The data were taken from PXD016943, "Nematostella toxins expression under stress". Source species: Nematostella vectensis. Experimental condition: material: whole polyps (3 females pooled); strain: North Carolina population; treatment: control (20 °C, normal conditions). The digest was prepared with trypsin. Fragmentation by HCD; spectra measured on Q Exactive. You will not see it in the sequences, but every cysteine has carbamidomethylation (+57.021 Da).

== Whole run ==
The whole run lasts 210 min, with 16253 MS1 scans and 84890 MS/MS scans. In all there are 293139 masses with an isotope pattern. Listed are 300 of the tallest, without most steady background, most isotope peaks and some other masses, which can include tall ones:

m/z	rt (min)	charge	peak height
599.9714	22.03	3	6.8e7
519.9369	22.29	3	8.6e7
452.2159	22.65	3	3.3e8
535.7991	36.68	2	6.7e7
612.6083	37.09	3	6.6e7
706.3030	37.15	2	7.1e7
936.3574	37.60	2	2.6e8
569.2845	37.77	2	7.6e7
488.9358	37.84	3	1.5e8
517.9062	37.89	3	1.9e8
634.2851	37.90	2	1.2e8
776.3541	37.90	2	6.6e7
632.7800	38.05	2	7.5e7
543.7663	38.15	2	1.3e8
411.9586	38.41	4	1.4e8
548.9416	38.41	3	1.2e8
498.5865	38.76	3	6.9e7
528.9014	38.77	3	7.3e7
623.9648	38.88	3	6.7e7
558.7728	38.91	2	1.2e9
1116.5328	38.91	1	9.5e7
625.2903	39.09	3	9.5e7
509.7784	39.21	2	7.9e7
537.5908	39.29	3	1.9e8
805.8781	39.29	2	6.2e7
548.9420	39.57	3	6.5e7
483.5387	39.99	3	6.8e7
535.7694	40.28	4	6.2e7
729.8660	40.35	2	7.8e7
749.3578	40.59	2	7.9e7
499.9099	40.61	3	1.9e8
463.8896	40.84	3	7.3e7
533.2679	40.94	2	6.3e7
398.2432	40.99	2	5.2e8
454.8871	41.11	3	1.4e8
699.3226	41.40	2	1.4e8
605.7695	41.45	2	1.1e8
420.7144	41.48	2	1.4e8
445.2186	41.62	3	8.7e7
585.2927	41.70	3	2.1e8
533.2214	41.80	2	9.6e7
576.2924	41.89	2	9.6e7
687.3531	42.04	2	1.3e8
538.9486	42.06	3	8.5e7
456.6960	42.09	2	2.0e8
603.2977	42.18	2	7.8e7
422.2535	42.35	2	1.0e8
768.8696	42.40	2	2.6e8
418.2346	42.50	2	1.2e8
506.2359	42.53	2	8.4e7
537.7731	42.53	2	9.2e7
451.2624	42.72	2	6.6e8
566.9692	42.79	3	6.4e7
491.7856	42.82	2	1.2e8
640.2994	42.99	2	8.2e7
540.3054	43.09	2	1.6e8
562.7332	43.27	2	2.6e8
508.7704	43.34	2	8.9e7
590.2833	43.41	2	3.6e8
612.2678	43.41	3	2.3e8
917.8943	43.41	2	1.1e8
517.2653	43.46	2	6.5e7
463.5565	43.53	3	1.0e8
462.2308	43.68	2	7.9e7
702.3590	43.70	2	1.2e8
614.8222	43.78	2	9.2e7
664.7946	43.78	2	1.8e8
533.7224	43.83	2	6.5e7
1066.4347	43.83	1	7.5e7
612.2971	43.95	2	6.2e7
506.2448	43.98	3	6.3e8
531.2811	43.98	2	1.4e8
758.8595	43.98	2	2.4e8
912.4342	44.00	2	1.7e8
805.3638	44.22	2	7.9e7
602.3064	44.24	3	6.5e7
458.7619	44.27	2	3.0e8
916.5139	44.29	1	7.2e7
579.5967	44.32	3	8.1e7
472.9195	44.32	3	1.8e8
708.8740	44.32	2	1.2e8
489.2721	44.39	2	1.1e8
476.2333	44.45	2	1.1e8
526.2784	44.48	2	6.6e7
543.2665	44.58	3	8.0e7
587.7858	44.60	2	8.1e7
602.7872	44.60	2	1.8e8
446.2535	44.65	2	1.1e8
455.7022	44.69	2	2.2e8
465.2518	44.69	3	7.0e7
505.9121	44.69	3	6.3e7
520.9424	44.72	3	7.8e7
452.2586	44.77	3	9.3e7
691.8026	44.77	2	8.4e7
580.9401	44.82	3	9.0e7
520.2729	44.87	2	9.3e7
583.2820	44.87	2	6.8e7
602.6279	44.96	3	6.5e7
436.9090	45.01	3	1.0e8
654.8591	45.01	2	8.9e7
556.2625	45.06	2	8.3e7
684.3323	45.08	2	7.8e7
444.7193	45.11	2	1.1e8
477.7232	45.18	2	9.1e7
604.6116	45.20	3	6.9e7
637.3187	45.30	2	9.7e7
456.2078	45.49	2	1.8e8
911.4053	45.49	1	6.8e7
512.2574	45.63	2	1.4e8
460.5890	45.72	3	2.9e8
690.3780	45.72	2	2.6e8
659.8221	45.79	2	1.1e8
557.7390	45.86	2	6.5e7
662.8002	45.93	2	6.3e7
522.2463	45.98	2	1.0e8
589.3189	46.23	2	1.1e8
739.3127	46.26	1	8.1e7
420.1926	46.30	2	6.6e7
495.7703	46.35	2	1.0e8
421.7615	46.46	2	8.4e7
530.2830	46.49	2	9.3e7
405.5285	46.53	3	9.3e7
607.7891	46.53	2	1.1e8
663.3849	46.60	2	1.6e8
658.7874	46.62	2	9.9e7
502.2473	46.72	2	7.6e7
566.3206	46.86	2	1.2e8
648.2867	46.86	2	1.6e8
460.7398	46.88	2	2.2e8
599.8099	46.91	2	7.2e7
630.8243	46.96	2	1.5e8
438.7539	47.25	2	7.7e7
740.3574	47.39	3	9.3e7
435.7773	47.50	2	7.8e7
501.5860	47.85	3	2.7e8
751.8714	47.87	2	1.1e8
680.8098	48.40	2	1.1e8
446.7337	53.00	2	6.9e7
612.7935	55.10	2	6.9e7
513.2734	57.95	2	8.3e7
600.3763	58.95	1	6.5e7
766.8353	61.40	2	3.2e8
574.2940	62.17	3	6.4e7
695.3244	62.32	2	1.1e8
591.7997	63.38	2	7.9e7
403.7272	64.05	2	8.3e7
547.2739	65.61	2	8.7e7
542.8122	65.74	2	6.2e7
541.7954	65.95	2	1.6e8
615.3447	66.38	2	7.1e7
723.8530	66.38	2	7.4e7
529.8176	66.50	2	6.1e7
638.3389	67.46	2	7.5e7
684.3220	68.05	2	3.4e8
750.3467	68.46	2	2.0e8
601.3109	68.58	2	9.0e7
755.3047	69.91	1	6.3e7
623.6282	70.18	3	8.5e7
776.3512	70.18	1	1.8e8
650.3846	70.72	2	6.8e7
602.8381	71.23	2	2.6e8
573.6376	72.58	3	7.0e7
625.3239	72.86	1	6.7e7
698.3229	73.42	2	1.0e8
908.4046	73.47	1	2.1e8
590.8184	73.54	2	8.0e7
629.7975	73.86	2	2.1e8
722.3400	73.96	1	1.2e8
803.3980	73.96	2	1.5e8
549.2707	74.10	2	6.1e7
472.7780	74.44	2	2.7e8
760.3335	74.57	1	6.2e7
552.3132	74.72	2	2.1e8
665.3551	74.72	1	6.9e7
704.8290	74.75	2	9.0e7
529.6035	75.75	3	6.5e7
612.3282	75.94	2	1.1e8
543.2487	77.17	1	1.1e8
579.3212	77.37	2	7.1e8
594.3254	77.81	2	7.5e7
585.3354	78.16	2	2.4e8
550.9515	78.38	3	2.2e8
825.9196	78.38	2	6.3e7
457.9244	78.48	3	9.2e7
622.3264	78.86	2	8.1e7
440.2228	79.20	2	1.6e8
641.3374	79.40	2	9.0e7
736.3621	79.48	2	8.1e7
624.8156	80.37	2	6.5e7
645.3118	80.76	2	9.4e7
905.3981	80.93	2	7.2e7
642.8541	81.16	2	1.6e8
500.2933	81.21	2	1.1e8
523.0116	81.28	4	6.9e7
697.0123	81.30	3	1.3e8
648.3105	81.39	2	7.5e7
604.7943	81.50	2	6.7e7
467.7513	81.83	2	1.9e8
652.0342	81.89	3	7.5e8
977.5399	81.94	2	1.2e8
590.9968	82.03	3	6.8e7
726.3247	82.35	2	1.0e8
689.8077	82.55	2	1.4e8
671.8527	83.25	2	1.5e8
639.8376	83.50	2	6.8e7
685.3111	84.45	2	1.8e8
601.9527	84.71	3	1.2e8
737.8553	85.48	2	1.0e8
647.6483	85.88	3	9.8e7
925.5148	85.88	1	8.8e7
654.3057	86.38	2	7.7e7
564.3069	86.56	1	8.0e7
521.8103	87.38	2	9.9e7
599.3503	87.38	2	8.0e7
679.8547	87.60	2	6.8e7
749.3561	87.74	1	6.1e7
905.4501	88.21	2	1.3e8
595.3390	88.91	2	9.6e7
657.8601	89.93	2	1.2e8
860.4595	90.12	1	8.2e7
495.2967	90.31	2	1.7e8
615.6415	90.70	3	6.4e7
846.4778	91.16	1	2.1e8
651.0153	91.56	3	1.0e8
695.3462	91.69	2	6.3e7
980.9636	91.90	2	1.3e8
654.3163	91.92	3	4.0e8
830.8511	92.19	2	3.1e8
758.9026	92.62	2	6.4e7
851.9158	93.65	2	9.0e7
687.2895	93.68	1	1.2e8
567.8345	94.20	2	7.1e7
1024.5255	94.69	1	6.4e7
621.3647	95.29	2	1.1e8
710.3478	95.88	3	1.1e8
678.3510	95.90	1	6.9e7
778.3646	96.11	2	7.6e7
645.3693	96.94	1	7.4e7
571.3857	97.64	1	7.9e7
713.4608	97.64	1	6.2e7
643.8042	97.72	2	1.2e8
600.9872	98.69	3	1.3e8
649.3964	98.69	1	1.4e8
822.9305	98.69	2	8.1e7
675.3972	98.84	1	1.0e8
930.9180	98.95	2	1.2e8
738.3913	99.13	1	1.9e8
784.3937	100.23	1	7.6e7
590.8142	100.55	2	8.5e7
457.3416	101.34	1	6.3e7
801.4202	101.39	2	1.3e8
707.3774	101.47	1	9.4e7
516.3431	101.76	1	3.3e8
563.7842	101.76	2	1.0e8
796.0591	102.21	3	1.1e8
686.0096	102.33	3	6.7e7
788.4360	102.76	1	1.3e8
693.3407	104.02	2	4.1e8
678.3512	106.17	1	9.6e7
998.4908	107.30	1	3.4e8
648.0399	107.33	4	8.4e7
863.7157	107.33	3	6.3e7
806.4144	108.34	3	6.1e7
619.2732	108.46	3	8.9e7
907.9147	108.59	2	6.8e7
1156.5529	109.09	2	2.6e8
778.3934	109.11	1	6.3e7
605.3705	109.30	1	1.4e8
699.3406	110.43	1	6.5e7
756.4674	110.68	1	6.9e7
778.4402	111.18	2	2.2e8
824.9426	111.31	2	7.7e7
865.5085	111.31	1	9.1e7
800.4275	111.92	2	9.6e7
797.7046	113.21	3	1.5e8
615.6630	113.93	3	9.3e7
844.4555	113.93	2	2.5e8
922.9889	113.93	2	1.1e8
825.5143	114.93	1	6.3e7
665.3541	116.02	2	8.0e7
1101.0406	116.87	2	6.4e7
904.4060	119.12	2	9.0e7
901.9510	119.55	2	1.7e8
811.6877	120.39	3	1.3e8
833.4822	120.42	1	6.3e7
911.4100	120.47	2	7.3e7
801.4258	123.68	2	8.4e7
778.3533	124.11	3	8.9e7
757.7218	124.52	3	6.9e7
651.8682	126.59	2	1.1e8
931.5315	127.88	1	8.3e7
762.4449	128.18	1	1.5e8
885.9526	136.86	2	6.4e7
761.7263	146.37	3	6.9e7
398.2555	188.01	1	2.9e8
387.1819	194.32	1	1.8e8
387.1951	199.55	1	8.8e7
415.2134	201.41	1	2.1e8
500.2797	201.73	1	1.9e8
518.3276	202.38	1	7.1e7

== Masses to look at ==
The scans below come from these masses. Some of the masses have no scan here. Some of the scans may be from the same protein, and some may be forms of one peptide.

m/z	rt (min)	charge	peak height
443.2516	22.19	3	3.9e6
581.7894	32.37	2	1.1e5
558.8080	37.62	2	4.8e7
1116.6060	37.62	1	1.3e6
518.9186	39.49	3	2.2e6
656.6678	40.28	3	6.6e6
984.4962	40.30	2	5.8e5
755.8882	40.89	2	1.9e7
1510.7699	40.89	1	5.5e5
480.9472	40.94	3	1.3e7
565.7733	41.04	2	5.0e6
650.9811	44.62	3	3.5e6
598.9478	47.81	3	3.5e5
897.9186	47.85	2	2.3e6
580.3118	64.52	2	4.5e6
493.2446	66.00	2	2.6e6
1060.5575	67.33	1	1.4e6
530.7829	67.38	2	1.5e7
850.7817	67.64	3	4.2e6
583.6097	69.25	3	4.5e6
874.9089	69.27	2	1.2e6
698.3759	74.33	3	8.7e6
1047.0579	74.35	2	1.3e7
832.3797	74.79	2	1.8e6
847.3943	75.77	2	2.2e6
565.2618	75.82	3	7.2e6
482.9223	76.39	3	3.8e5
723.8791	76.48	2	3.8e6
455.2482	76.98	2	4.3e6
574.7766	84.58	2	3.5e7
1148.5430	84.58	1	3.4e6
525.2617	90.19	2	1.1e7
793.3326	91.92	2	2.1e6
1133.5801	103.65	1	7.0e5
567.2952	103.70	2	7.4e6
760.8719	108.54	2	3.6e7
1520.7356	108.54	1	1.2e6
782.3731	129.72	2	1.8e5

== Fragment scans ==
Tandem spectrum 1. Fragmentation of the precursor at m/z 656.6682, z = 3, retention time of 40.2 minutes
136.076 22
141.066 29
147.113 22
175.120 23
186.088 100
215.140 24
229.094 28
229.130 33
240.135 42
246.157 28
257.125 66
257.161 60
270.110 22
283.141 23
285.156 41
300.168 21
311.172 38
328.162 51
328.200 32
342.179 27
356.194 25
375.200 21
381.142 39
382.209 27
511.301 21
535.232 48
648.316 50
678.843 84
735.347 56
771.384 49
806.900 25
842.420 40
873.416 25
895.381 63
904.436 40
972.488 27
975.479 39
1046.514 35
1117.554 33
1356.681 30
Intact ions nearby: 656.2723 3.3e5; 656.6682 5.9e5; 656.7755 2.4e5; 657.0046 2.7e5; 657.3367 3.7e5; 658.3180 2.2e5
Leading candidate: GGAVAAGGAPAAAAAGGDAKAEEK - 90%
Source protein: Large ribosomal subunit protein P2 (NEMVEDRAFT_v1g160310, A7RLY2)
Peak assignments: 147.113: y(1)+, 904.436: y(9)+, 975.479: y(10)+, 1046.514: y(11)+, 1117.554: y(12)+, 1356.681: y(15)+, 678.843: y(15)++, 771.384: y(18)++, 806.900: y(19)++, 842.420: y(20)++, 186.088: b(3)+, 285.156: b(4)+, 356.194: b(5)+, 257.161: a(4)+, 328.200: a(5)+, 240.135: internal APA, 257.125: internal AAGG, 283.141: internal GGAP, 311.172: internal APAA, 382.209: internal PAAAA

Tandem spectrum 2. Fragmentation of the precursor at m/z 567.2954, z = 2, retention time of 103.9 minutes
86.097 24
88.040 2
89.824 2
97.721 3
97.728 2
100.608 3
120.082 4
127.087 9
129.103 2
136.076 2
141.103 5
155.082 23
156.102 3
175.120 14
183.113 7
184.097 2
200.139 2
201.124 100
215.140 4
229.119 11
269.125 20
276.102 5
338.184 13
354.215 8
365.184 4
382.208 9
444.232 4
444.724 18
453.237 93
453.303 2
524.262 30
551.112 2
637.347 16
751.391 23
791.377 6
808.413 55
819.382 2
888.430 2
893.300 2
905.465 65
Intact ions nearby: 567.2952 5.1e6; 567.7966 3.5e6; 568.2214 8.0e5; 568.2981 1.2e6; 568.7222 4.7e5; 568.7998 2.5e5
Leading candidate: DLPGNLWYR - 99%
Source protein: UMOD/GP2/OIT3-like D8C domain-containing protein (NEMVEDRAFT_v1g239786, A7RPI5)
Peak assignments: 175.120: y(1)+, 338.184: y(2)+, 524.262: y(3)+, 637.347: y(4)+, 751.391: y(5)+, 808.413: y(6)+, 905.465: y(7)+, 453.237: y(7)++, 229.119: b(2)+, 444.724: y(7)-NH3++, 365.184: b(4)-H2O+, 88.040: a(1)+, 201.124: a(2)+, 127.087: internal PG-CO, 155.082: internal PG, 269.125: internal PGN, 382.208: internal LPGN, 86.097: L/I immonium, 136.076: Y immonium

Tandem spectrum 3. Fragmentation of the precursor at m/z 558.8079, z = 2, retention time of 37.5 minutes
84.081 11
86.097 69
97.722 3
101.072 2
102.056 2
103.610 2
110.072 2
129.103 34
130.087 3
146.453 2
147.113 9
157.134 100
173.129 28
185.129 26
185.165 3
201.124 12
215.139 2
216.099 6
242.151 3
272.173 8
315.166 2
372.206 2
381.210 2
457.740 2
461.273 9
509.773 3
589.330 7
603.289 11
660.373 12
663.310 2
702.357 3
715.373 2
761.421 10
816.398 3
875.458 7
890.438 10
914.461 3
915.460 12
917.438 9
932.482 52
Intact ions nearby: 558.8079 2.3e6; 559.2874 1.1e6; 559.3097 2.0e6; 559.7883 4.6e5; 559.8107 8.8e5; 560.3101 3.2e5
Leading candidate: AIGNTAQNSLK - 99%
Source protein: UMOD/GP2/OIT3-like D8C domain-containing protein (NEMVEDRAFT_v1g239786, A7RPI5)
Peak assignments: 147.113: y(1)+, 461.273: y(4)+, 589.330: y(5)+, 660.373: y(6)+, 761.421: y(7)+, 381.210: y(7)++, 875.458: y(8)+, 932.482: y(9)+, 185.129: b(2)+, 242.151: b(3)+, 129.103: y(1)-H2O+, 130.087: y(1)-NH3+, 372.206: y(7)-H2O++, 914.461: y(9)-H2O+, 915.460: y(9)-NH3+, 457.740: y(9)-H2O++, 157.134: a(2)+, 173.129: internal SL-CO, 201.124: internal SL, 216.099: internal NT, 315.166: internal NSL, 84.081: K-NH3 immonium, 86.097: L/I immonium, 101.072: Q immonium

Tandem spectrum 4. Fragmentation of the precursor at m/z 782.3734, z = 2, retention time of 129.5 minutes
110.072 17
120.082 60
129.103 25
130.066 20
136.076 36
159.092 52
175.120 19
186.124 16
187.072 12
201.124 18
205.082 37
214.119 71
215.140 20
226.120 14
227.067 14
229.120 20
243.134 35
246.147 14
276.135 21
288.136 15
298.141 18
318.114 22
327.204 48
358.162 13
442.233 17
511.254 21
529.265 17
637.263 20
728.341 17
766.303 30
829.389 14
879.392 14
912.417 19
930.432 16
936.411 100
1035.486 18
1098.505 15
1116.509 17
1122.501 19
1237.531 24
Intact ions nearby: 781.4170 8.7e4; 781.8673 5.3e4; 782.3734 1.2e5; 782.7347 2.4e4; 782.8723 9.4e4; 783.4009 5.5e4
Leading candidate: (+43.01)-GILDSVGIESDMER - 90%
Source protein: Large ribosomal subunit protein P2 (NEMVEDRAFT_v1g160310, A7RLY2)
Peak assignments: 175.120: y(1)+, 637.263: y(5)+, 766.303: y(6)+, 879.392: y(7)+, 936.411: y(8)+, 1035.486: y(9)+, 1122.501: y(10)+, 1237.531: y(11)+, 214.119: b(2)+, 327.204: b(3)+, 442.233: b(4)+, 529.265: b(5)+, 511.254: b(5)-H2O+, 186.124: a(2)+, 201.124: internal LD-CO, 215.140: internal IE-CO, 229.120: internal LD, 243.134: internal IE

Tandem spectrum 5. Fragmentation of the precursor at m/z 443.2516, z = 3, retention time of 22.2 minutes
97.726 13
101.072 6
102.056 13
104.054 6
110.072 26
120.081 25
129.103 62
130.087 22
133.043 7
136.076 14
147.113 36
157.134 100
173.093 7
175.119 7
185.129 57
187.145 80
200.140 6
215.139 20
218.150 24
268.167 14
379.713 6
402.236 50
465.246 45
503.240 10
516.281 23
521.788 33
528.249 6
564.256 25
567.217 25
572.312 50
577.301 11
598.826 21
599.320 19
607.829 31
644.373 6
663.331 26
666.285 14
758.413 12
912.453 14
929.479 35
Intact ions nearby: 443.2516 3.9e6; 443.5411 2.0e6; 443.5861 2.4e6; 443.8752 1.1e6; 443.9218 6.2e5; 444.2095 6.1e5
Leading candidate: LATLGNNKNPSAK - 99%
Source protein: Large ribosomal subunit protein P2 (NEMVEDRAFT_v1g160310, A7RLY2)
Peak assignments: 147.113: y(1)+, 218.150: y(2)+, 402.236: y(4)+, 516.281: y(5)+, 644.373: y(6)+, 758.413: y(7)+, 379.713: y(7)++, 929.479: y(9)+, 465.246: y(9)++, 521.788: y(10)++, 572.312: y(11)++, 607.829: y(12)++, 185.129: b(2)+, 129.103: y(1)-H2O+, 130.087: y(1)-NH3+, 200.140: y(2)-H2O+, 912.453: y(9)-NH3+, 598.826: y(12)-H2O++, 599.320: y(12)-NH3++, 268.167: b(3)-H2O+, 157.134: a(2)+, 173.093: internal AT, 187.145: internal TL-CO, 215.139: internal TL

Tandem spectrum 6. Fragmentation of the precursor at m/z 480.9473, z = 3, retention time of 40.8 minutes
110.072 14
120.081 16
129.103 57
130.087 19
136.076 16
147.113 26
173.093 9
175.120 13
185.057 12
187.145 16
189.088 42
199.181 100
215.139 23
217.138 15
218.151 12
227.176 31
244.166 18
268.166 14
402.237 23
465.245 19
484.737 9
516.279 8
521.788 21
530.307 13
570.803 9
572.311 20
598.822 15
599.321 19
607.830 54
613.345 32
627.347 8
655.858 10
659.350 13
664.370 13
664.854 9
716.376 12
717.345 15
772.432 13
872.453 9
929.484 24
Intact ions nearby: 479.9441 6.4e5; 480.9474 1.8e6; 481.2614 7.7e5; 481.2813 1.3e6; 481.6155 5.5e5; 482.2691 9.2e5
Against scan 5, this peptide measures about 113.09 Da heavier. Shared peaks include that scan's y(2)+, y(4)+, y(5)+, y(9)+, y(9)++, y(10)++, y(11)++ and y(12)++.
Leading candidate: LLATLGNNKNPSAK - 99%
Source protein: Large ribosomal subunit protein P2 (NEMVEDRAFT_v1g160310, A7RLY2)
Peak assignments: 147.113: y(1)+, 218.151: y(2)+, 402.237: y(4)+, 516.279: y(5)+, 872.453: y(8)+, 929.484: y(9)+, 465.245: y(9)++, 521.788: y(10)++, 572.311: y(11)++, 607.830: y(12)++, 664.370: y(13)++, 227.176: b(2)+, 129.103: y(1)-H2O+, 130.087: y(1)-NH3+, 627.347: y(6)-NH3+, 598.822: y(12)-H2O++, 599.321: y(12)-NH3++, 655.858: y(13)-NH3++, 199.181: a(2)+, 173.093: internal AT, 187.145: internal TL-CO, 215.139: internal TL

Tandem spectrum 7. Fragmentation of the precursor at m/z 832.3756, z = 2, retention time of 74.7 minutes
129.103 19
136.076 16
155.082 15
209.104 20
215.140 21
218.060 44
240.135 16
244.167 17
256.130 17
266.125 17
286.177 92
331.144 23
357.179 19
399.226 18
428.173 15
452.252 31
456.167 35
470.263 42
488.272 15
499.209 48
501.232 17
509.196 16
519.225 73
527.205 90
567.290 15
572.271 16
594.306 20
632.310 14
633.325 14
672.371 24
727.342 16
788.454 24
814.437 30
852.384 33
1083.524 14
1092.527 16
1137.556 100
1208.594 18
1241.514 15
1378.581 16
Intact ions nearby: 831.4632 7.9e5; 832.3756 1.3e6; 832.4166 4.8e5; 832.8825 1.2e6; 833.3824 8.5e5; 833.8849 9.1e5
Leading candidate: CGTHAPGWMVGSHPGL - 80%
Source protein: UMOD/GP2/OIT3-like D8C domain-containing protein (NEMVEDRAFT_v1g239786, A7RPI5), if the peptide is right
Peak assignments: 286.177: y(3)+, 567.290: y(6)+, 1137.556: y(11)+, 1208.594: y(12)+, 218.060: b(2)+, 456.167: b(4)+, 527.205: b(5)+, 1241.514: b(12)+, 1378.581: b(13)+, 509.196: b(5)-H2O+, 428.173: a(4)+, 499.209: a(5)+

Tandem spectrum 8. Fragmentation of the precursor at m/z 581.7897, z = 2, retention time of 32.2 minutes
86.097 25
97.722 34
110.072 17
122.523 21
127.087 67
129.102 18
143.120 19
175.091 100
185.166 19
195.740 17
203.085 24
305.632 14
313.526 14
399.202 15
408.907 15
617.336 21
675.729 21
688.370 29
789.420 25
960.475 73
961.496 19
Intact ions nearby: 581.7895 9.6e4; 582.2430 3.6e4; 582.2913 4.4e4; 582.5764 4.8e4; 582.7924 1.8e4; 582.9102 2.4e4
Leading candidate: AMGNTAQNSIR - 90%
Source protein: a variant or close relative of UMOD/GP2/OIT3-like D8C domain-containing protein (NEMVEDRAFT_v1g239786, A7RPI5)
Peak assignments: 617.336: y(5)+, 688.370: y(6)+, 789.420: y(7)+, 960.475: y(9)+, 203.085: b(2)+, 175.091: a(2)+, 86.097: L/I immonium

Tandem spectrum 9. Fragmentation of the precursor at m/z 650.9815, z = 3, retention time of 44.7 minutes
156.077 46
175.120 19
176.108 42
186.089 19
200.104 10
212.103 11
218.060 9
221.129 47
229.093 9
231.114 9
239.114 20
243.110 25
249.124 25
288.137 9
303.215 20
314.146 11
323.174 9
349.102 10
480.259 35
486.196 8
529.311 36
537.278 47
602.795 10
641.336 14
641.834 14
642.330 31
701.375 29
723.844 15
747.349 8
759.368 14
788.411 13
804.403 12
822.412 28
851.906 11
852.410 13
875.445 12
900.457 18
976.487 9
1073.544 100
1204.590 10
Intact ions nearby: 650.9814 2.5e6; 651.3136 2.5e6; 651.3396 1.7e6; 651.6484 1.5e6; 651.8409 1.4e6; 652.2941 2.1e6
Leading candidate: FTGQAGNAMPTSCVPEKR - 99%
Source protein: UMOD/GP2/OIT3-like D8C domain-containing protein (NEMVEDRAFT_v1g239786, A7RPI5)
Peak assignments: 175.120: y(1)+, 303.215: y(2)+, 529.311: y(4)+, 788.411: y(6)+, 875.445: y(7)+, 976.487: y(8)+, 1073.544: y(9)+, 537.278: y(9)++, 1204.590: y(10)+, 602.795: y(10)++, 723.844: y(13)++, 759.368: y(14)++, 851.906: y(16)++, 249.124: b(2)+, 747.349: b(8)+, 231.114: b(2)-H2O+, 288.137: b(3)-H2O+, 221.129: a(2)+, 186.089: internal GQ, 200.104: internal QA, 243.110: internal AGN, 314.146: internal GQAG, 852.410: y(16)++ 13C

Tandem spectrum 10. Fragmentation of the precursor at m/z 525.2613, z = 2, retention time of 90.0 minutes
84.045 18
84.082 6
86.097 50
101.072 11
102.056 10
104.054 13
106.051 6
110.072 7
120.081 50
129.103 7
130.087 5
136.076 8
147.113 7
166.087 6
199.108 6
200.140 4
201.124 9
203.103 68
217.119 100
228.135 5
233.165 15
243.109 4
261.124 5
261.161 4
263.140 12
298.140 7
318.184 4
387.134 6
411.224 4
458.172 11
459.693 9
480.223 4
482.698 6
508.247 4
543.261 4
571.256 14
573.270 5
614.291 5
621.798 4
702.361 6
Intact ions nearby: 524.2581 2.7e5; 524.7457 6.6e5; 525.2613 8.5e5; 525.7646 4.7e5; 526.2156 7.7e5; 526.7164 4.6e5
Leading candidate: FLGAAGNAMPT - 60%
Source protein: UMOD/GP2/OIT3-like D8C domain-containing protein (NEMVEDRAFT_v1g239786, A7RPI5), if the peptide is right
Peak assignments: 217.119: y(2)+, 261.161: b(2)+, 318.184: b(3)+, 702.361: b(8)+, 102.056: y(1)-H2O+, 199.108: y(2)-H2O+, 614.291: b(7)-NH3+, 233.165: a(2)+, 243.109: internal AGN, 86.097: L/I immonium, 104.054: M immonium, 120.081: F immonium

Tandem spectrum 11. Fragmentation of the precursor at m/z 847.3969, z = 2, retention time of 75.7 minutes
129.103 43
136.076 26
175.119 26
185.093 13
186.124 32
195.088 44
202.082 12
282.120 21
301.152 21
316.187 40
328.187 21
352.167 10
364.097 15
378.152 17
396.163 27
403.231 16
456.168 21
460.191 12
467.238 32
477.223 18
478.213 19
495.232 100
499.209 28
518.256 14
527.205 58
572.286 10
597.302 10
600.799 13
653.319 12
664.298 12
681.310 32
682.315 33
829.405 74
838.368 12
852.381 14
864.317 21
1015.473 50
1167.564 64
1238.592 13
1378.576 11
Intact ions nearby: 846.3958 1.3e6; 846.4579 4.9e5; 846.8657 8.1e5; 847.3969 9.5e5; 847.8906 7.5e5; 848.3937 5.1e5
Leading candidate: CGTHAPGWMVGSHPSL - 60%
Source protein: UMOD/GP2/OIT3-like D8C domain-containing protein (NEMVEDRAFT_v1g239786, A7RPI5), if the peptide is right
Peak assignments: 316.187: y(3)+, 597.302: y(6)+, 1167.564: y(11)+, 1238.592: y(12)+, 456.168: b(4)+, 527.205: b(5)+, 1378.576: b(13)+, 499.209: a(5)+, 282.120: internal GSH

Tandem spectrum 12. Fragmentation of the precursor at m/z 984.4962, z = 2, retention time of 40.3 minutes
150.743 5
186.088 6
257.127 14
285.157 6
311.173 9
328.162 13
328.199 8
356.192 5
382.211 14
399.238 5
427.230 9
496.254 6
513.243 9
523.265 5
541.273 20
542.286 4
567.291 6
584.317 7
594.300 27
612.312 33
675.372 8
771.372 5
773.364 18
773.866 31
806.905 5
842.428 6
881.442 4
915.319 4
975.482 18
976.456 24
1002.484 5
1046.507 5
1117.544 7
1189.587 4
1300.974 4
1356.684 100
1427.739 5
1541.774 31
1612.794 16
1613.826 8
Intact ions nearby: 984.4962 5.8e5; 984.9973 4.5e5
The same neutral mass as scan 1, in a different charge state and at about the same time. The peaks in common include scan 1's b(5)+, y(10)+, y(11)+, y(12)+, y(15)+, y(18)++, y(19)++ and y(20)++.
Leading candidate: GGAVAAGGAPAAAAAGGDAKAEEK - 90%
Source protein: Large ribosomal subunit protein P2 (NEMVEDRAFT_v1g160310, A7RLY2)
Peak assignments: 675.372: y(6)+, 975.482: y(10)+, 1046.507: y(11)+, 1117.544: y(12)+, 1356.684: y(15)+, 1427.739: y(16)+, 1541.774: y(18)+, 771.372: y(18)++, 1612.794: y(19)+, 806.905: y(19)++, 842.428: y(20)++, 186.088: b(3)+, 285.157: b(4)+, 356.192: b(5)+, 427.230: b(6)+, 541.273: b(8)+, 612.312: b(9)+, 773.364: y(7)-NH3+, 523.265: b(8)-H2O+, 594.300: b(9)-H2O+, 328.199: a(5)+, 399.238: a(6)+, 584.317: a(9)+, 257.127: internal AAGG, 311.173: internal APAA, 382.211: internal PAAAA

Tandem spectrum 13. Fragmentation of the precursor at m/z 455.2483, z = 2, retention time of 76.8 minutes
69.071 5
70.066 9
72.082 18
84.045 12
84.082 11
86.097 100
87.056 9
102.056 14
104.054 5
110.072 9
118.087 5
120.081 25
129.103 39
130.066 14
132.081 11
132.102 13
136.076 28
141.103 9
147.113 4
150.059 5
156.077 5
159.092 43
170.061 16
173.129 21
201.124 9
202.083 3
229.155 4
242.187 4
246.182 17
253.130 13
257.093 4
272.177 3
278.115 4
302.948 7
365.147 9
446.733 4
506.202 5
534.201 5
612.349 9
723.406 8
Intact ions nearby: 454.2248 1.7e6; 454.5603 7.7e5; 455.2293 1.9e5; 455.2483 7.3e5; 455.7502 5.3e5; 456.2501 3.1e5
Leading candidate: WSNYIKV - 45%
Source protein: UMOD/GP2/OIT3-like D8C domain-containing protein (NEMVEDRAFT_v1g239786, A7RPI5), if the peptide is right
Peak assignments: 118.087: y(1)+, 246.182: y(2)+, 723.406: y(6)+, 229.155: y(2)-NH3+, 534.201: b(4)-NH3+, 446.733: precursor-NH3++, 202.083: internal SN, 242.187: internal IK, 278.115: internal NY, 365.147: internal SNY, 72.082: V immonium, 84.082: K-NH3 immonium, 86.097: L/I immonium, 87.056: N immonium, 136.076: Y immonium, 159.092: W immonium

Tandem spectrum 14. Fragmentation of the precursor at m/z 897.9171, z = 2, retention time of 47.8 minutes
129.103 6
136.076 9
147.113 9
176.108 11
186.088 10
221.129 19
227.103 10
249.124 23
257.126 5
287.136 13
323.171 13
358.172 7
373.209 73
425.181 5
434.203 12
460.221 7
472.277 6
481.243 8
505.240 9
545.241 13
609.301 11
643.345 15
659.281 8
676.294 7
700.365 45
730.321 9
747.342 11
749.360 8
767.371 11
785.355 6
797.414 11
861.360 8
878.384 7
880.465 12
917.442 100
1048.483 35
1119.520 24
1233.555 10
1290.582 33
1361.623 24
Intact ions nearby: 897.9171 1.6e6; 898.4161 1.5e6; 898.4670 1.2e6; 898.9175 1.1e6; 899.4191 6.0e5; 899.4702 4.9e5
Against scan 9, this peptide measures about 156.10 Da lighter. Recurring here: that scan's b(2)+ and b(8)+. Moved by the same mass: that scan's y(2)+ to 147.113 (y(1)+ here), y(4)+ to 373.209 (y(3)+ here), y(9)+ to 917.442 (y(8)+ here), y(10)+ to 1048.483 (y(9)+ here).
Leading candidate: FTGQAGNAMPTSCVPEK - 99%
Source protein: UMOD/GP2/OIT3-like D8C domain-containing protein (NEMVEDRAFT_v1g239786, A7RPI5)
Peak assignments: 147.113: y(1)+, 373.209: y(3)+, 472.277: y(4)+, 917.442: y(8)+, 1048.483: y(9)+, 1119.520: y(10)+, 1233.555: y(11)+, 1290.582: y(12)+, 1361.623: y(13)+, 249.124: b(2)+, 434.203: b(4)+, 505.240: b(5)+, 747.342: b(8)+, 878.384: b(9)+, 129.103: y(1)-H2O+, 545.241: b(6)-NH3+, 659.281: b(7)-NH3+, 730.321: b(8)-NH3+, 861.360: b(9)-NH3+, 221.129: a(2)+, 186.088: internal GQ, 227.103: internal PE, 257.126: internal GQA, 287.136: internal TGQ, 358.172: internal TGQA

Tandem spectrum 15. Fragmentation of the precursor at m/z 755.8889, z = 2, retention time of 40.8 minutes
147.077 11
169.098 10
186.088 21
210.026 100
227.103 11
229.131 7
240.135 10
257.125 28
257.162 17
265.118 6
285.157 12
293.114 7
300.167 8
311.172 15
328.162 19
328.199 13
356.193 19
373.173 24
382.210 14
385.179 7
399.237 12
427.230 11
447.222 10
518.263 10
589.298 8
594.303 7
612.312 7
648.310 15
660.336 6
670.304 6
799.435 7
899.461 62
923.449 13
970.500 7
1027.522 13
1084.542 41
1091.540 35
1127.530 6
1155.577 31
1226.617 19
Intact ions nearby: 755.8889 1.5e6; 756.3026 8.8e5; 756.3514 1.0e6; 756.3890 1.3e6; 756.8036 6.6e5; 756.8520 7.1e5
Against scan 12, this peptide measures about 457.21 Da lighter. Recurring here: that scan's b(3)+, b(4)+, b(5)+, b(6)+ and b(9)+. Shifted by that mass: scan 12's y(10)+ to 518.263 (y(6)+ here), y(11)+ to 589.298 (y(7)+ here), y(12)+ to 660.336 (y(8)+ here), y(15)+ to 899.461 (y(11)+ here), y(18)+ to 1084.542 (y(14)+ here).
Leading candidate: GGAVAAGGAPAAAAAGGDAK - 99%
Source protein: Large ribosomal subunit protein P2 (NEMVEDRAFT_v1g160310, A7RLY2)
Peak assignments: 447.222: y(5)+, 518.263: y(6)+, 589.298: y(7)+, 660.336: y(8)+, 899.461: y(11)+, 970.500: y(12)+, 1027.522: y(13)+, 1084.542: y(14)+, 1155.577: y(15)+, 1226.617: y(16)+, 186.088: b(3)+, 285.157: b(4)+, 356.193: b(5)+, 427.230: b(6)+, 612.312: b(9)+, 373.173: y(4)-NH3+, 594.303: b(9)-H2O+, 257.162: a(4)+, 328.199: a(5)+, 399.237: a(6)+, 169.098: internal AP, 240.135: internal APA, 257.125: internal AAGG, 311.172: internal APAA, 382.210: internal PAAAA

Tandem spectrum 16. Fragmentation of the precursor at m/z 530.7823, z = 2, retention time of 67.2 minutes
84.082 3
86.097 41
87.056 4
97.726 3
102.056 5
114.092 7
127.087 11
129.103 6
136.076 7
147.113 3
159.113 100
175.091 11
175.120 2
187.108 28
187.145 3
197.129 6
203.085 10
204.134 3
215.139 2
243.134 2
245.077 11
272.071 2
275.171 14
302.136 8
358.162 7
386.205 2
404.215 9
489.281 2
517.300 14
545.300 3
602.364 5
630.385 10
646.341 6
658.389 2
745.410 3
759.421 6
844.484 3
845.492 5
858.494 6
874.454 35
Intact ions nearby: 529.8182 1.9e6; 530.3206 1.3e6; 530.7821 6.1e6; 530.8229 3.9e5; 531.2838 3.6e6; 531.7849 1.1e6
Leading candidate: SVDEIIQ(+0.98)AGK - 99%
Source protein: Large ribosomal subunit protein P2 (NEMVEDRAFT_v1g160310, A7RLY2)
Peak assignments: 147.113: y(1)+, 204.134: y(2)+, 275.171: y(3)+, 404.215: y(4)+, 517.300: y(5)+, 630.385: y(6)+, 759.421: y(7)+, 874.454: y(8)+, 187.108: b(2)+, 302.136: b(3)+, 129.103: y(1)-H2O+, 386.205: y(4)-H2O+, 159.113: a(2)+, 215.139: internal EI-CO, 243.134: internal EI, 245.077: internal DE, 358.162: internal DEI, 84.082: K-NH3 immonium, 86.097: L/I immonium, 102.056: E immonium

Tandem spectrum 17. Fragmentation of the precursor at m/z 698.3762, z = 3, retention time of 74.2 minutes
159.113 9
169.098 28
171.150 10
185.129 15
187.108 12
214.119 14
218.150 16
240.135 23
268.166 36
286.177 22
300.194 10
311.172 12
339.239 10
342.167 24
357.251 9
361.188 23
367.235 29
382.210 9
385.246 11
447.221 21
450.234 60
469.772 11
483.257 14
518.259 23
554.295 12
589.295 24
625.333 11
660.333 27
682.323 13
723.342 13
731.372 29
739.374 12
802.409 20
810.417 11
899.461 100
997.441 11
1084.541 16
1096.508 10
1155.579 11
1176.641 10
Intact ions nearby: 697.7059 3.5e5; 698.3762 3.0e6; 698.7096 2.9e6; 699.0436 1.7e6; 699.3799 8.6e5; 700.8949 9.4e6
Relative to scan 15, this peptide measures about 582.34 Da heavier. The peaks in common include scan 15's y(5)+, y(6)+, y(7)+, y(8)+, y(11)+, y(14)+ and y(15)+.
Leading candidate: LATVPTGGAVAAGGAPAAAAAGGDAK - 99%
Source protein: Large ribosomal subunit protein P2 (NEMVEDRAFT_v1g160310, A7RLY2)
Peak assignments: 218.150: y(2)+, 447.221: y(5)+, 518.259: y(6)+, 589.295: y(7)+, 660.333: y(8)+, 731.372: y(9)+, 802.409: y(10)+, 899.461: y(11)+, 450.234: y(11)++, 1084.541: y(14)+, 1155.579: y(15)+, 185.129: b(2)+, 286.177: b(3)+, 385.246: b(4)+, 268.166: b(3)-H2O+, 367.235: b(4)-H2O+, 1176.641: b(15)-H2O+, 357.251: a(4)+, 169.098: internal AP, 214.119: internal AAA, 240.135: internal APA, 311.172: internal APAA, 382.210: internal PAAAA, 483.257: internal PTGGAV

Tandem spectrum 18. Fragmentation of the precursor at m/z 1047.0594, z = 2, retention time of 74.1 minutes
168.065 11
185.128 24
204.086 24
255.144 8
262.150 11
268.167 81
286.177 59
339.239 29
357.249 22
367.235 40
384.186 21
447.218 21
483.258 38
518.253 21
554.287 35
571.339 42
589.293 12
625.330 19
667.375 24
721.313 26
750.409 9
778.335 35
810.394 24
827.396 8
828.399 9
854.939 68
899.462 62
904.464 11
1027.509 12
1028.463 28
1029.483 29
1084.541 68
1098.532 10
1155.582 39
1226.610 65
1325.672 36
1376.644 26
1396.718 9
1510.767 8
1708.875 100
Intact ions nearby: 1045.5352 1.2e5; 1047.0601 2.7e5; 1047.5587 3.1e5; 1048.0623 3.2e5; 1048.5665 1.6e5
The same neutral mass as scan 17, at another charge and at about the same time. Recurring here: scan 17's b(2)+, b(3)+, y(5)+, y(6)+, y(7)+, y(11)+, y(14)+ and y(15)+.
Leading candidate: LATVPTGGAVAAGGAPAAAAAGGDAK - 99%
Source protein: Large ribosomal subunit protein P2 (NEMVEDRAFT_v1g160310, A7RLY2)
Peak assignments: 447.218: y(5)+, 518.253: y(6)+, 589.293: y(7)+, 899.462: y(11)+, 1027.509: y(13)+, 1084.541: y(14)+, 1155.582: y(15)+, 1226.610: y(16)+, 1325.672: y(17)+, 1396.718: y(18)+, 1510.767: y(20)+, 1708.875: y(22)+, 854.939: y(22)++, 904.464: y(23)++, 185.128: b(2)+, 286.177: b(3)+, 268.167: b(3)-H2O+, 367.235: b(4)-H2O+, 750.409: b(9)-H2O+, 384.186: internal PTGGA, 483.258: internal PTGGAV

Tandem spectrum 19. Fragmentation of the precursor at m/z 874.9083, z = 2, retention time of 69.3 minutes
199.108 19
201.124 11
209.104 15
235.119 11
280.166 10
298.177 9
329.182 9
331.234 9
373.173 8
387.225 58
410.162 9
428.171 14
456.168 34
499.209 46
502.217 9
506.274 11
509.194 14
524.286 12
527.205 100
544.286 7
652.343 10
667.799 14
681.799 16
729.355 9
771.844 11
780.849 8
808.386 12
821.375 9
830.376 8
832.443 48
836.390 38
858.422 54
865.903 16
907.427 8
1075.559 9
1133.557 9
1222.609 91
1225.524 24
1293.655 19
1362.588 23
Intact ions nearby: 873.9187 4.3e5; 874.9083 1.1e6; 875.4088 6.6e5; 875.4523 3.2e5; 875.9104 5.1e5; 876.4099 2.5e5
Leading candidate: CGTHAPGWMVGAHPTVA - 90%
Source protein: UMOD/GP2/OIT3-like D8C domain-containing protein (NEMVEDRAFT_v1g239786, A7RPI5)
Peak assignments: 387.225: y(4)+, 524.286: y(5)+, 652.343: y(7)+, 1222.609: y(12)+, 1293.655: y(13)+, 456.168: b(4)+, 527.205: b(5)+, 1225.524: b(12)+, 1362.588: b(13)+, 681.799: b(13)++, 780.849: b(15)++, 830.376: b(16)++, 506.274: y(5)-H2O+, 509.194: b(5)-H2O+, 771.844: b(15)-H2O++, 821.375: b(16)-H2O++, 428.171: a(4)+, 499.209: a(5)+, 865.903: precursor-H2O++, 199.108: internal PT, 201.124: internal TV, 209.104: internal HA, 235.119: internal HP, 280.166: internal PTV-H2O, 298.177: internal PTV

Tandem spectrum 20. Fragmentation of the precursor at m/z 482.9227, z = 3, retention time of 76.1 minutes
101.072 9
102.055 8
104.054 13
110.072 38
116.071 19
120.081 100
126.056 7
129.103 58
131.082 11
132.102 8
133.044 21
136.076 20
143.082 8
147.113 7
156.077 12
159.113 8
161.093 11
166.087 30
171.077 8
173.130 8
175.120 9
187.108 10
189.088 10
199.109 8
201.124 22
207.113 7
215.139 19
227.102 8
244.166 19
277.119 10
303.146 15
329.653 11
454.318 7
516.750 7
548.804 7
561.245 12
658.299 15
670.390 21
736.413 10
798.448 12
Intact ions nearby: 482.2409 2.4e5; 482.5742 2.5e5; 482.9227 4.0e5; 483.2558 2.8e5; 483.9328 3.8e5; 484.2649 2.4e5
Leading candidate: VSLPPPPTPPECR - 90%
Source protein: UMOD/GP2/OIT3-like D8C domain-containing protein (NEMVEDRAFT_v1g239786, A7RPI5)
Peak assignments: 175.120: y(1)+, 561.245: y(4)+, 658.299: y(5)+, 329.653: y(5)++, 187.108: b(2)+, 516.750: y(9)-H2O++, 670.390: b(7)-H2O+, 159.113: a(2)+, 102.055: E immonium, 133.044: C(cam) immonium

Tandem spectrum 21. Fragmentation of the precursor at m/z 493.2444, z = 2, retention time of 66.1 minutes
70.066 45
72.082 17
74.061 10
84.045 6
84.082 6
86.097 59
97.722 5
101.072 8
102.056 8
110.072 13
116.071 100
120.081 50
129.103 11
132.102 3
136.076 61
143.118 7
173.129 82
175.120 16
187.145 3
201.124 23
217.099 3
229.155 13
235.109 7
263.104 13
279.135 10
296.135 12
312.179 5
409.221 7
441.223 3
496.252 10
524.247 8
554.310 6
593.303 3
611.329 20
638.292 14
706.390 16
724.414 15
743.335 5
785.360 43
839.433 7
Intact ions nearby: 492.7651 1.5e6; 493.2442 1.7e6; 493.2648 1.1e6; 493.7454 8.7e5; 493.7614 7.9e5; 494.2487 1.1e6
Leading candidate: TVFNSFDR - 98%
Source protein: UMOD/GP2/OIT3-like D8C domain-containing protein (NEMVEDRAFT_v1g239786, A7RPI5)
Peak assignments: 175.120: y(1)+, 524.247: y(4)+, 638.292: y(5)+, 785.360: y(6)+, 201.124: b(2)+, 74.061: a(1)+, 173.129: a(2)+, 72.082: V immonium, 120.081: F immonium

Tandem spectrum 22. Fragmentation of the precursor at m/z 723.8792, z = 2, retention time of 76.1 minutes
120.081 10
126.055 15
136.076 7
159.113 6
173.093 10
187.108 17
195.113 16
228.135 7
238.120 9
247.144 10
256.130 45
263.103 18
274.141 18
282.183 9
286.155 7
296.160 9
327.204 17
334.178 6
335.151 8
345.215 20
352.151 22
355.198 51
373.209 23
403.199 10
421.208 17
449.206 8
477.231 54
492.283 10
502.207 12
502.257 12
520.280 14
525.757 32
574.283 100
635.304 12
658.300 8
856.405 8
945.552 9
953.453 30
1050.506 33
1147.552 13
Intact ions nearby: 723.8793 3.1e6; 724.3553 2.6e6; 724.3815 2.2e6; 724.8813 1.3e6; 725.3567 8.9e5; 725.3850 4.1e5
Leading candidate: VSLPPPPTPPECR - 99%
Source protein: UMOD/GP2/OIT3-like D8C domain-containing protein (NEMVEDRAFT_v1g239786, A7RPI5)
Peak assignments: 335.151: y(2)+, 658.300: y(5)+, 856.405: y(7)+, 953.453: y(8)+, 477.231: y(8)++, 1050.506: y(9)+, 525.757: y(9)++, 1147.552: y(10)+, 574.283: y(10)++, 187.108: b(2)+, 282.183: b(3)-H2O+, 159.113: a(2)+, 195.113: internal PP, 296.160: internal PPT

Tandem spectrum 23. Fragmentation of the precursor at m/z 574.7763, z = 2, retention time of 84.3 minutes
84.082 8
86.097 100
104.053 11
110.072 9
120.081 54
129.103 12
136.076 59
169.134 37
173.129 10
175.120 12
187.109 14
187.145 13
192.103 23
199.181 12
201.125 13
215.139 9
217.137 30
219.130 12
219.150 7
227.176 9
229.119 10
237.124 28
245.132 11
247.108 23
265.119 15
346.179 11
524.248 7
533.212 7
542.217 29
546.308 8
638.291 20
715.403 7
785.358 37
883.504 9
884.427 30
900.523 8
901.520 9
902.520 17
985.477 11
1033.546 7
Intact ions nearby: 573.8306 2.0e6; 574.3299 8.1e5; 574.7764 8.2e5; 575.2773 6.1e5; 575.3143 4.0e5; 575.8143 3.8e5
Compared with scan 21, this peptide measures about 163.06 Da heavier. The peaks in common include scan 21's y(1)+, y(4)+, y(5)+ and y(6)+.
Leading candidate: YTVFNSFDR - 99%
Source protein: UMOD/GP2/OIT3-like D8C domain-containing protein (NEMVEDRAFT_v1g239786, A7RPI5)
Peak assignments: 175.120: y(1)+, 524.248: y(4)+, 638.291: y(5)+, 785.358: y(6)+, 884.427: y(7)+, 985.477: y(8)+, 265.119: b(2)+, 247.108: b(2)-H2O+, 346.179: b(3)-H2O+, 237.124: a(2)+, 173.129: internal TV-CO, 201.125: internal TV, 120.081: F immonium, 136.076: Y immonium

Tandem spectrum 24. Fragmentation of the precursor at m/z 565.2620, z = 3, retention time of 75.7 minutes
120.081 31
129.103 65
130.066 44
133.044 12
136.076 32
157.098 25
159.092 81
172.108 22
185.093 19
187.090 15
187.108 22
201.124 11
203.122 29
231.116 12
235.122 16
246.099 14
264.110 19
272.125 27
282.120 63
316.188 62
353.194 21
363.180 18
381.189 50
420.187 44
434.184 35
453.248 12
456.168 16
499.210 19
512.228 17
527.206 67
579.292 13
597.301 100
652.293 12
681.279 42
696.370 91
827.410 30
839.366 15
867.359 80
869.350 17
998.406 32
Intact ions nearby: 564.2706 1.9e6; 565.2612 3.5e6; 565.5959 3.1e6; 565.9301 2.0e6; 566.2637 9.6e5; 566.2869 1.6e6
Leading candidate: CGTHAPGWMVGSHPSL - 99%
Source protein: UMOD/GP2/OIT3-like D8C domain-containing protein (NEMVEDRAFT_v1g239786, A7RPI5)
Peak assignments: 316.188: y(3)+, 453.248: y(4)+, 597.301: y(6)+, 696.370: y(7)+, 827.410: y(8)+, 456.168: b(4)+, 527.206: b(5)+, 681.279: b(7)+, 867.359: b(8)+, 434.184: b(8)++, 998.406: b(9)+, 201.124: y(2)-H2O+, 579.292: y(6)-H2O+, 133.044: a(1)+, 499.210: a(5)+, 839.366: a(8)+, 129.103: internal VG-CO, 157.098: internal VG, 185.093: internal PS, 203.122: internal MV-CO, 231.116: internal MV, 235.122: internal HP, 264.110: internal GSH-H2O, 282.120: internal GSH, 363.180: internal HAPG, 381.189: internal VGSH, 159.092: W immonium

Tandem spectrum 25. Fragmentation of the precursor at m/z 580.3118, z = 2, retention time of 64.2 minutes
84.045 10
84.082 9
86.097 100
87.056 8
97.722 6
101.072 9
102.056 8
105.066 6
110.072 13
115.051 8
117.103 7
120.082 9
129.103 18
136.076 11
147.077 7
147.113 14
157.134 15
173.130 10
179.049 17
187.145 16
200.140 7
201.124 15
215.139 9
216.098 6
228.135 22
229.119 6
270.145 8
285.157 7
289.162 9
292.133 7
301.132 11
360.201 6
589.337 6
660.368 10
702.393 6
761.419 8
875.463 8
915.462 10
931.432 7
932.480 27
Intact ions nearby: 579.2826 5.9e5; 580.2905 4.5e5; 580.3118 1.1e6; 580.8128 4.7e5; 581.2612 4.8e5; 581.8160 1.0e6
Relative to scan 3, this peptide measures about 43.01 Da heavier. The peaks in common include scan 3's y(1)+, y(5)+, y(6)+, y(7)+, y(8)+ and y(9)+. Shifted by that mass: that scan's b(2)+ to 228.135, b(3)+ to 285.157.
Leading candidate: (+43.01)-AIGNTAQNSLK - 80%
Source protein: UMOD/GP2/OIT3-like D8C domain-containing protein (NEMVEDRAFT_v1g239786, A7RPI5), if the peptide is right
Peak assignments: 147.113: y(1)+, 589.337: y(5)+, 660.368: y(6)+, 761.419: y(7)+, 875.463: y(8)+, 932.480: y(9)+, 115.051: b(1)+, 228.135: b(2)+, 285.157: b(3)+, 129.103: y(1)-H2O+, 915.462: y(9)-NH3+, 87.056: a(1)+, 200.140: a(2)+, 173.130: internal SL-CO, 201.124: internal SL, 216.098: internal NT, 84.045: Q-NH3 immonium, 84.082: K-NH3 immonium, 86.097: L/I immonium, 101.072: Q immonium

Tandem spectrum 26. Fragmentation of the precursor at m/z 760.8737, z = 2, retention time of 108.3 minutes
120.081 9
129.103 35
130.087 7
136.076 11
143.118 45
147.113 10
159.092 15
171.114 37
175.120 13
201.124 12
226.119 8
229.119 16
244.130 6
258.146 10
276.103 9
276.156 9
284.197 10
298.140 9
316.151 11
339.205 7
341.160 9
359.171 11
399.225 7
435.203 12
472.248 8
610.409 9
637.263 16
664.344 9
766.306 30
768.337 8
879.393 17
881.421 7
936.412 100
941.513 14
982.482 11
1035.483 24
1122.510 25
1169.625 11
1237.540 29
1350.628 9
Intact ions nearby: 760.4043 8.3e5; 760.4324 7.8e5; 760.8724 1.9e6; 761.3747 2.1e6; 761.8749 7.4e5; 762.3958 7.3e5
Compared with scan 4, the neutral mass is about 43.00 Da lighter. Shared peaks include that scan's y(1)+, y(5)+, y(6)+, y(7)+, y(8)+, y(9)+, y(10)+ and y(11)+. Moved by the same mass: that scan's b(3)+ to 284.197, b(4)+ to 399.225.
Leading candidate: GILDSVGIESDMER - 99%
Source protein: Large ribosomal subunit protein P2 (NEMVEDRAFT_v1g160310, A7RLY2)
Peak assignments: 175.120: y(1)+, 435.203: y(3)+, 637.263: y(5)+, 766.306: y(6)+, 879.393: y(7)+, 936.412: y(8)+, 1035.483: y(9)+, 1122.510: y(10)+, 1237.540: y(11)+, 1350.628: y(12)+, 171.114: b(2)+, 284.197: b(3)+, 399.225: b(4)+, 143.118: a(2)+, 201.124: internal LD-CO, 226.119: internal SVG-H2O, 229.119: internal LD, 244.130: internal SVG, 298.140: internal LDS-H2O, 316.151: internal LDS

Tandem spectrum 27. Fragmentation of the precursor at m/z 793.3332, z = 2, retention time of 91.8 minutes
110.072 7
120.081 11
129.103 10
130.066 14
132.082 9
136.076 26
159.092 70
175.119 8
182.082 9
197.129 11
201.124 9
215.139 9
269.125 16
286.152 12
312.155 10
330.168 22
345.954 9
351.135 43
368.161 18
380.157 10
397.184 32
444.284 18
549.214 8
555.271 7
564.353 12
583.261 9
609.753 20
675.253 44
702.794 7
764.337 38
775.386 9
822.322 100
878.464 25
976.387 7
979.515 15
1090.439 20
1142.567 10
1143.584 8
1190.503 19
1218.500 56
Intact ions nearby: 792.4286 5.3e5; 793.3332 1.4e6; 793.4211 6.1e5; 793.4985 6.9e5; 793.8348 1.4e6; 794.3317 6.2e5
Leading candidate: CDRNEFPGNQWY - 99%
Source protein: UMOD/GP2/OIT3-like D8C domain-containing protein (NEMVEDRAFT_v1g239786, A7RPI5)
Peak assignments: 182.082: y(1)+, 368.161: y(2)+, 764.337: y(6)+, 675.253: b(5)+, 822.322: b(6)+, 976.387: b(8)+, 1090.439: b(9)+, 1218.500: b(10)+, 609.753: b(10)++, 702.794: b(11)++, 1190.503: a(10)+, 269.125: internal PGN, 397.184: internal PGNQ, 583.261: internal PGNQW, 120.081: F immonium, 136.076: Y immonium, 159.092: W immonium

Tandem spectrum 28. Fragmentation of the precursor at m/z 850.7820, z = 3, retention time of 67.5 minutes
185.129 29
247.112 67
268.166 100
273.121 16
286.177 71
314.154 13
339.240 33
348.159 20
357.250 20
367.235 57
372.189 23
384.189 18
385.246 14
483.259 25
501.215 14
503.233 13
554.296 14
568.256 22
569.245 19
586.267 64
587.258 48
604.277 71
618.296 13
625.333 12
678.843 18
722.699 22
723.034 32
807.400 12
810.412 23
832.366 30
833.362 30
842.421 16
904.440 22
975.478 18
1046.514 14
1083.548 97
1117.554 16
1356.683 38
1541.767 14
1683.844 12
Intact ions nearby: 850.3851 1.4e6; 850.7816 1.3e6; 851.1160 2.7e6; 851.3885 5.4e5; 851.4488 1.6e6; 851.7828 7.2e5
Against scan 17, this peptide measures about 457.22 Da heavier. Shared peaks include that scan's b(2)+, b(3)+ and b(4)+. Shifted by that mass: scan 17's y(5)+ to 904.440 (y(9)+ here), y(6)+ to 975.478 (y(10)+ here), y(7)+ to 1046.514 (y(11)+ here), y(8)+ to 1117.554 (y(12)+ here), y(11)+ to 1356.683 (y(15)+ here).
Leading candidate: LATVPTGGAVAAGGAPAAAAAGGDAKAEEK - 90%
Source protein: Large ribosomal subunit protein P2 (NEMVEDRAFT_v1g160310, A7RLY2)
Peak assignments: 904.440: y(9)+, 975.478: y(10)+, 1046.514: y(11)+, 1117.554: y(12)+, 1356.683: y(15)+, 678.843: y(15)++, 1541.767: y(18)+, 1683.844: y(20)+, 842.421: y(20)++, 1083.548: y(26)++, 185.129: b(2)+, 286.177: b(3)+, 385.246: b(4)+, 268.166: b(3)-H2O+, 367.235: b(4)-H2O+, 357.250: a(4)+, 372.189: internal GDAK, 384.189: internal PTGGA, 483.259: internal PTGGAV

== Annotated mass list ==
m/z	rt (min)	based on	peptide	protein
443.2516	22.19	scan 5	LATLGNNKNPSAK	Large ribosomal subunit protein P2 (A7RLY2)
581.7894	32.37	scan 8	AMGNTAQNSIR	a variant or close relative of UMOD/GP2/OIT3-like D8C domain-containing protein (A7RPI5)
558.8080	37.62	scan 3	AIGNTAQNSLK	UMOD/GP2/OIT3-like D8C domain-containing protein (A7RPI5)
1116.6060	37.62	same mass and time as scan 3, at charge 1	AIGNTAQNSLK	UMOD/GP2/OIT3-like D8C domain-containing protein (A7RPI5)
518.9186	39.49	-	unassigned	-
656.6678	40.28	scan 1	GGAVAAGGAPAAAAAGGDAKAEEK	Large ribosomal subunit protein P2 (A7RLY2)
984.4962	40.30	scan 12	GGAVAAGGAPAAAAAGGDAKAEEK	Large ribosomal subunit protein P2 (A7RLY2)
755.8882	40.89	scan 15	GGAVAAGGAPAAAAAGGDAK	Large ribosomal subunit protein P2 (A7RLY2)
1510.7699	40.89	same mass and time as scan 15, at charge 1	GGAVAAGGAPAAAAAGGDAK	Large ribosomal subunit protein P2 (A7RLY2)
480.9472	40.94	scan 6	LLATLGNNKNPSAK	Large ribosomal subunit protein P2 (A7RLY2)
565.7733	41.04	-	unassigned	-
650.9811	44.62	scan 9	FTGQAGNAMPTSCVPEKR	UMOD/GP2/OIT3-like D8C domain-containing protein (A7RPI5)
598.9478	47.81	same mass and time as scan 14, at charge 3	FTGQAGNAMPTSCVPEK	UMOD/GP2/OIT3-like D8C domain-containing protein (A7RPI5)
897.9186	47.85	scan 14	FTGQAGNAMPTSCVPEK	UMOD/GP2/OIT3-like D8C domain-containing protein (A7RPI5)
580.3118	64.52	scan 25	(+43.01)-AIGNTAQNSLK (uncertain)	UMOD/GP2/OIT3-like D8C domain-containing protein (A7RPI5), if the peptide is right
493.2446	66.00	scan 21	TVFNSFDR	UMOD/GP2/OIT3-like D8C domain-containing protein (A7RPI5)
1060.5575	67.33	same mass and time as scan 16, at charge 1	SVDEIIQ(+0.98)AGK	Large ribosomal subunit protein P2 (A7RLY2)
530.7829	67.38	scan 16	SVDEIIQ(+0.98)AGK	Large ribosomal subunit protein P2 (A7RLY2)
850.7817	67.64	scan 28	LATVPTGGAVAAGGAPAAAAAGGDAKAEEK	Large ribosomal subunit protein P2 (A7RLY2)
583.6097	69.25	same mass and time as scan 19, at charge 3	CGTHAPGWMVGAHPTVA	UMOD/GP2/OIT3-like D8C domain-containing protein (A7RPI5)
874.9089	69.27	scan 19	CGTHAPGWMVGAHPTVA	UMOD/GP2/OIT3-like D8C domain-containing protein (A7RPI5)
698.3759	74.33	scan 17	LATVPTGGAVAAGGAPAAAAAGGDAK	Large ribosomal subunit protein P2 (A7RLY2)
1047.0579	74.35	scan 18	LATVPTGGAVAAGGAPAAAAAGGDAK	Large ribosomal subunit protein P2 (A7RLY2)
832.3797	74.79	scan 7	CGTHAPGWMVGSHPGL (uncertain)	UMOD/GP2/OIT3-like D8C domain-containing protein (A7RPI5), if the peptide is right
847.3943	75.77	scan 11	CGTHAPGWMVGSHPSL (uncertain)	UMOD/GP2/OIT3-like D8C domain-containing protein (A7RPI5), if the peptide is right
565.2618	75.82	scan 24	CGTHAPGWMVGSHPSL	UMOD/GP2/OIT3-like D8C domain-containing protein (A7RPI5)
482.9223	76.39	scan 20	VSLPPPPTPPECR	UMOD/GP2/OIT3-like D8C domain-containing protein (A7RPI5)
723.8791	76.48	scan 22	VSLPPPPTPPECR	UMOD/GP2/OIT3-like D8C domain-containing protein (A7RPI5)
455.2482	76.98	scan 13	WSNYIKV (only a guess)	UMOD/GP2/OIT3-like D8C domain-containing protein (A7RPI5), if the peptide is right
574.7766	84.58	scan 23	YTVFNSFDR	UMOD/GP2/OIT3-like D8C domain-containing protein (A7RPI5)
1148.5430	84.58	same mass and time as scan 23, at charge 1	YTVFNSFDR	UMOD/GP2/OIT3-like D8C domain-containing protein (A7RPI5)
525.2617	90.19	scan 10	FLGAAGNAMPT (uncertain)	UMOD/GP2/OIT3-like D8C domain-containing protein (A7RPI5), if the peptide is right
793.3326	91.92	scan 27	CDRNEFPGNQWY	UMOD/GP2/OIT3-like D8C domain-containing protein (A7RPI5)
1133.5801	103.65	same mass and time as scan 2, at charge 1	DLPGNLWYR	UMOD/GP2/OIT3-like D8C domain-containing protein (A7RPI5)
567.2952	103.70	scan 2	DLPGNLWYR	UMOD/GP2/OIT3-like D8C domain-containing protein (A7RPI5)
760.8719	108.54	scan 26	GILDSVGIESDMER	Large ribosomal subunit protein P2 (A7RLY2)
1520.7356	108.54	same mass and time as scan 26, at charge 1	GILDSVGIESDMER	Large ribosomal subunit protein P2 (A7RLY2)
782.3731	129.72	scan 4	(+43.01)-GILDSVGIESDMER	Large ribosomal subunit protein P2 (A7RLY2)

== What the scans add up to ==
- Scans 1, 4, 5, 6, 12, 15, 16, 17, 18, 26 and 28: 8 peptides of Large ribosomal subunit protein P2 (NEMVEDRAFT_v1g160310, A7RLY2). These scans cover residues 8-21, 25-38, 50-59 and 62-91 of its 113 residues.
- Scans 2, 3, 8, 9, 14, 19, 20, 21, 22, 23, 24 and 27: 11 peptides of UMOD/GP2/OIT3-like D8C domain-containing protein (NEMVEDRAFT_v1g239786, A7RPI5) or of its close relatives. Scans 7, 10, 11, 13 and 25 may belong here too.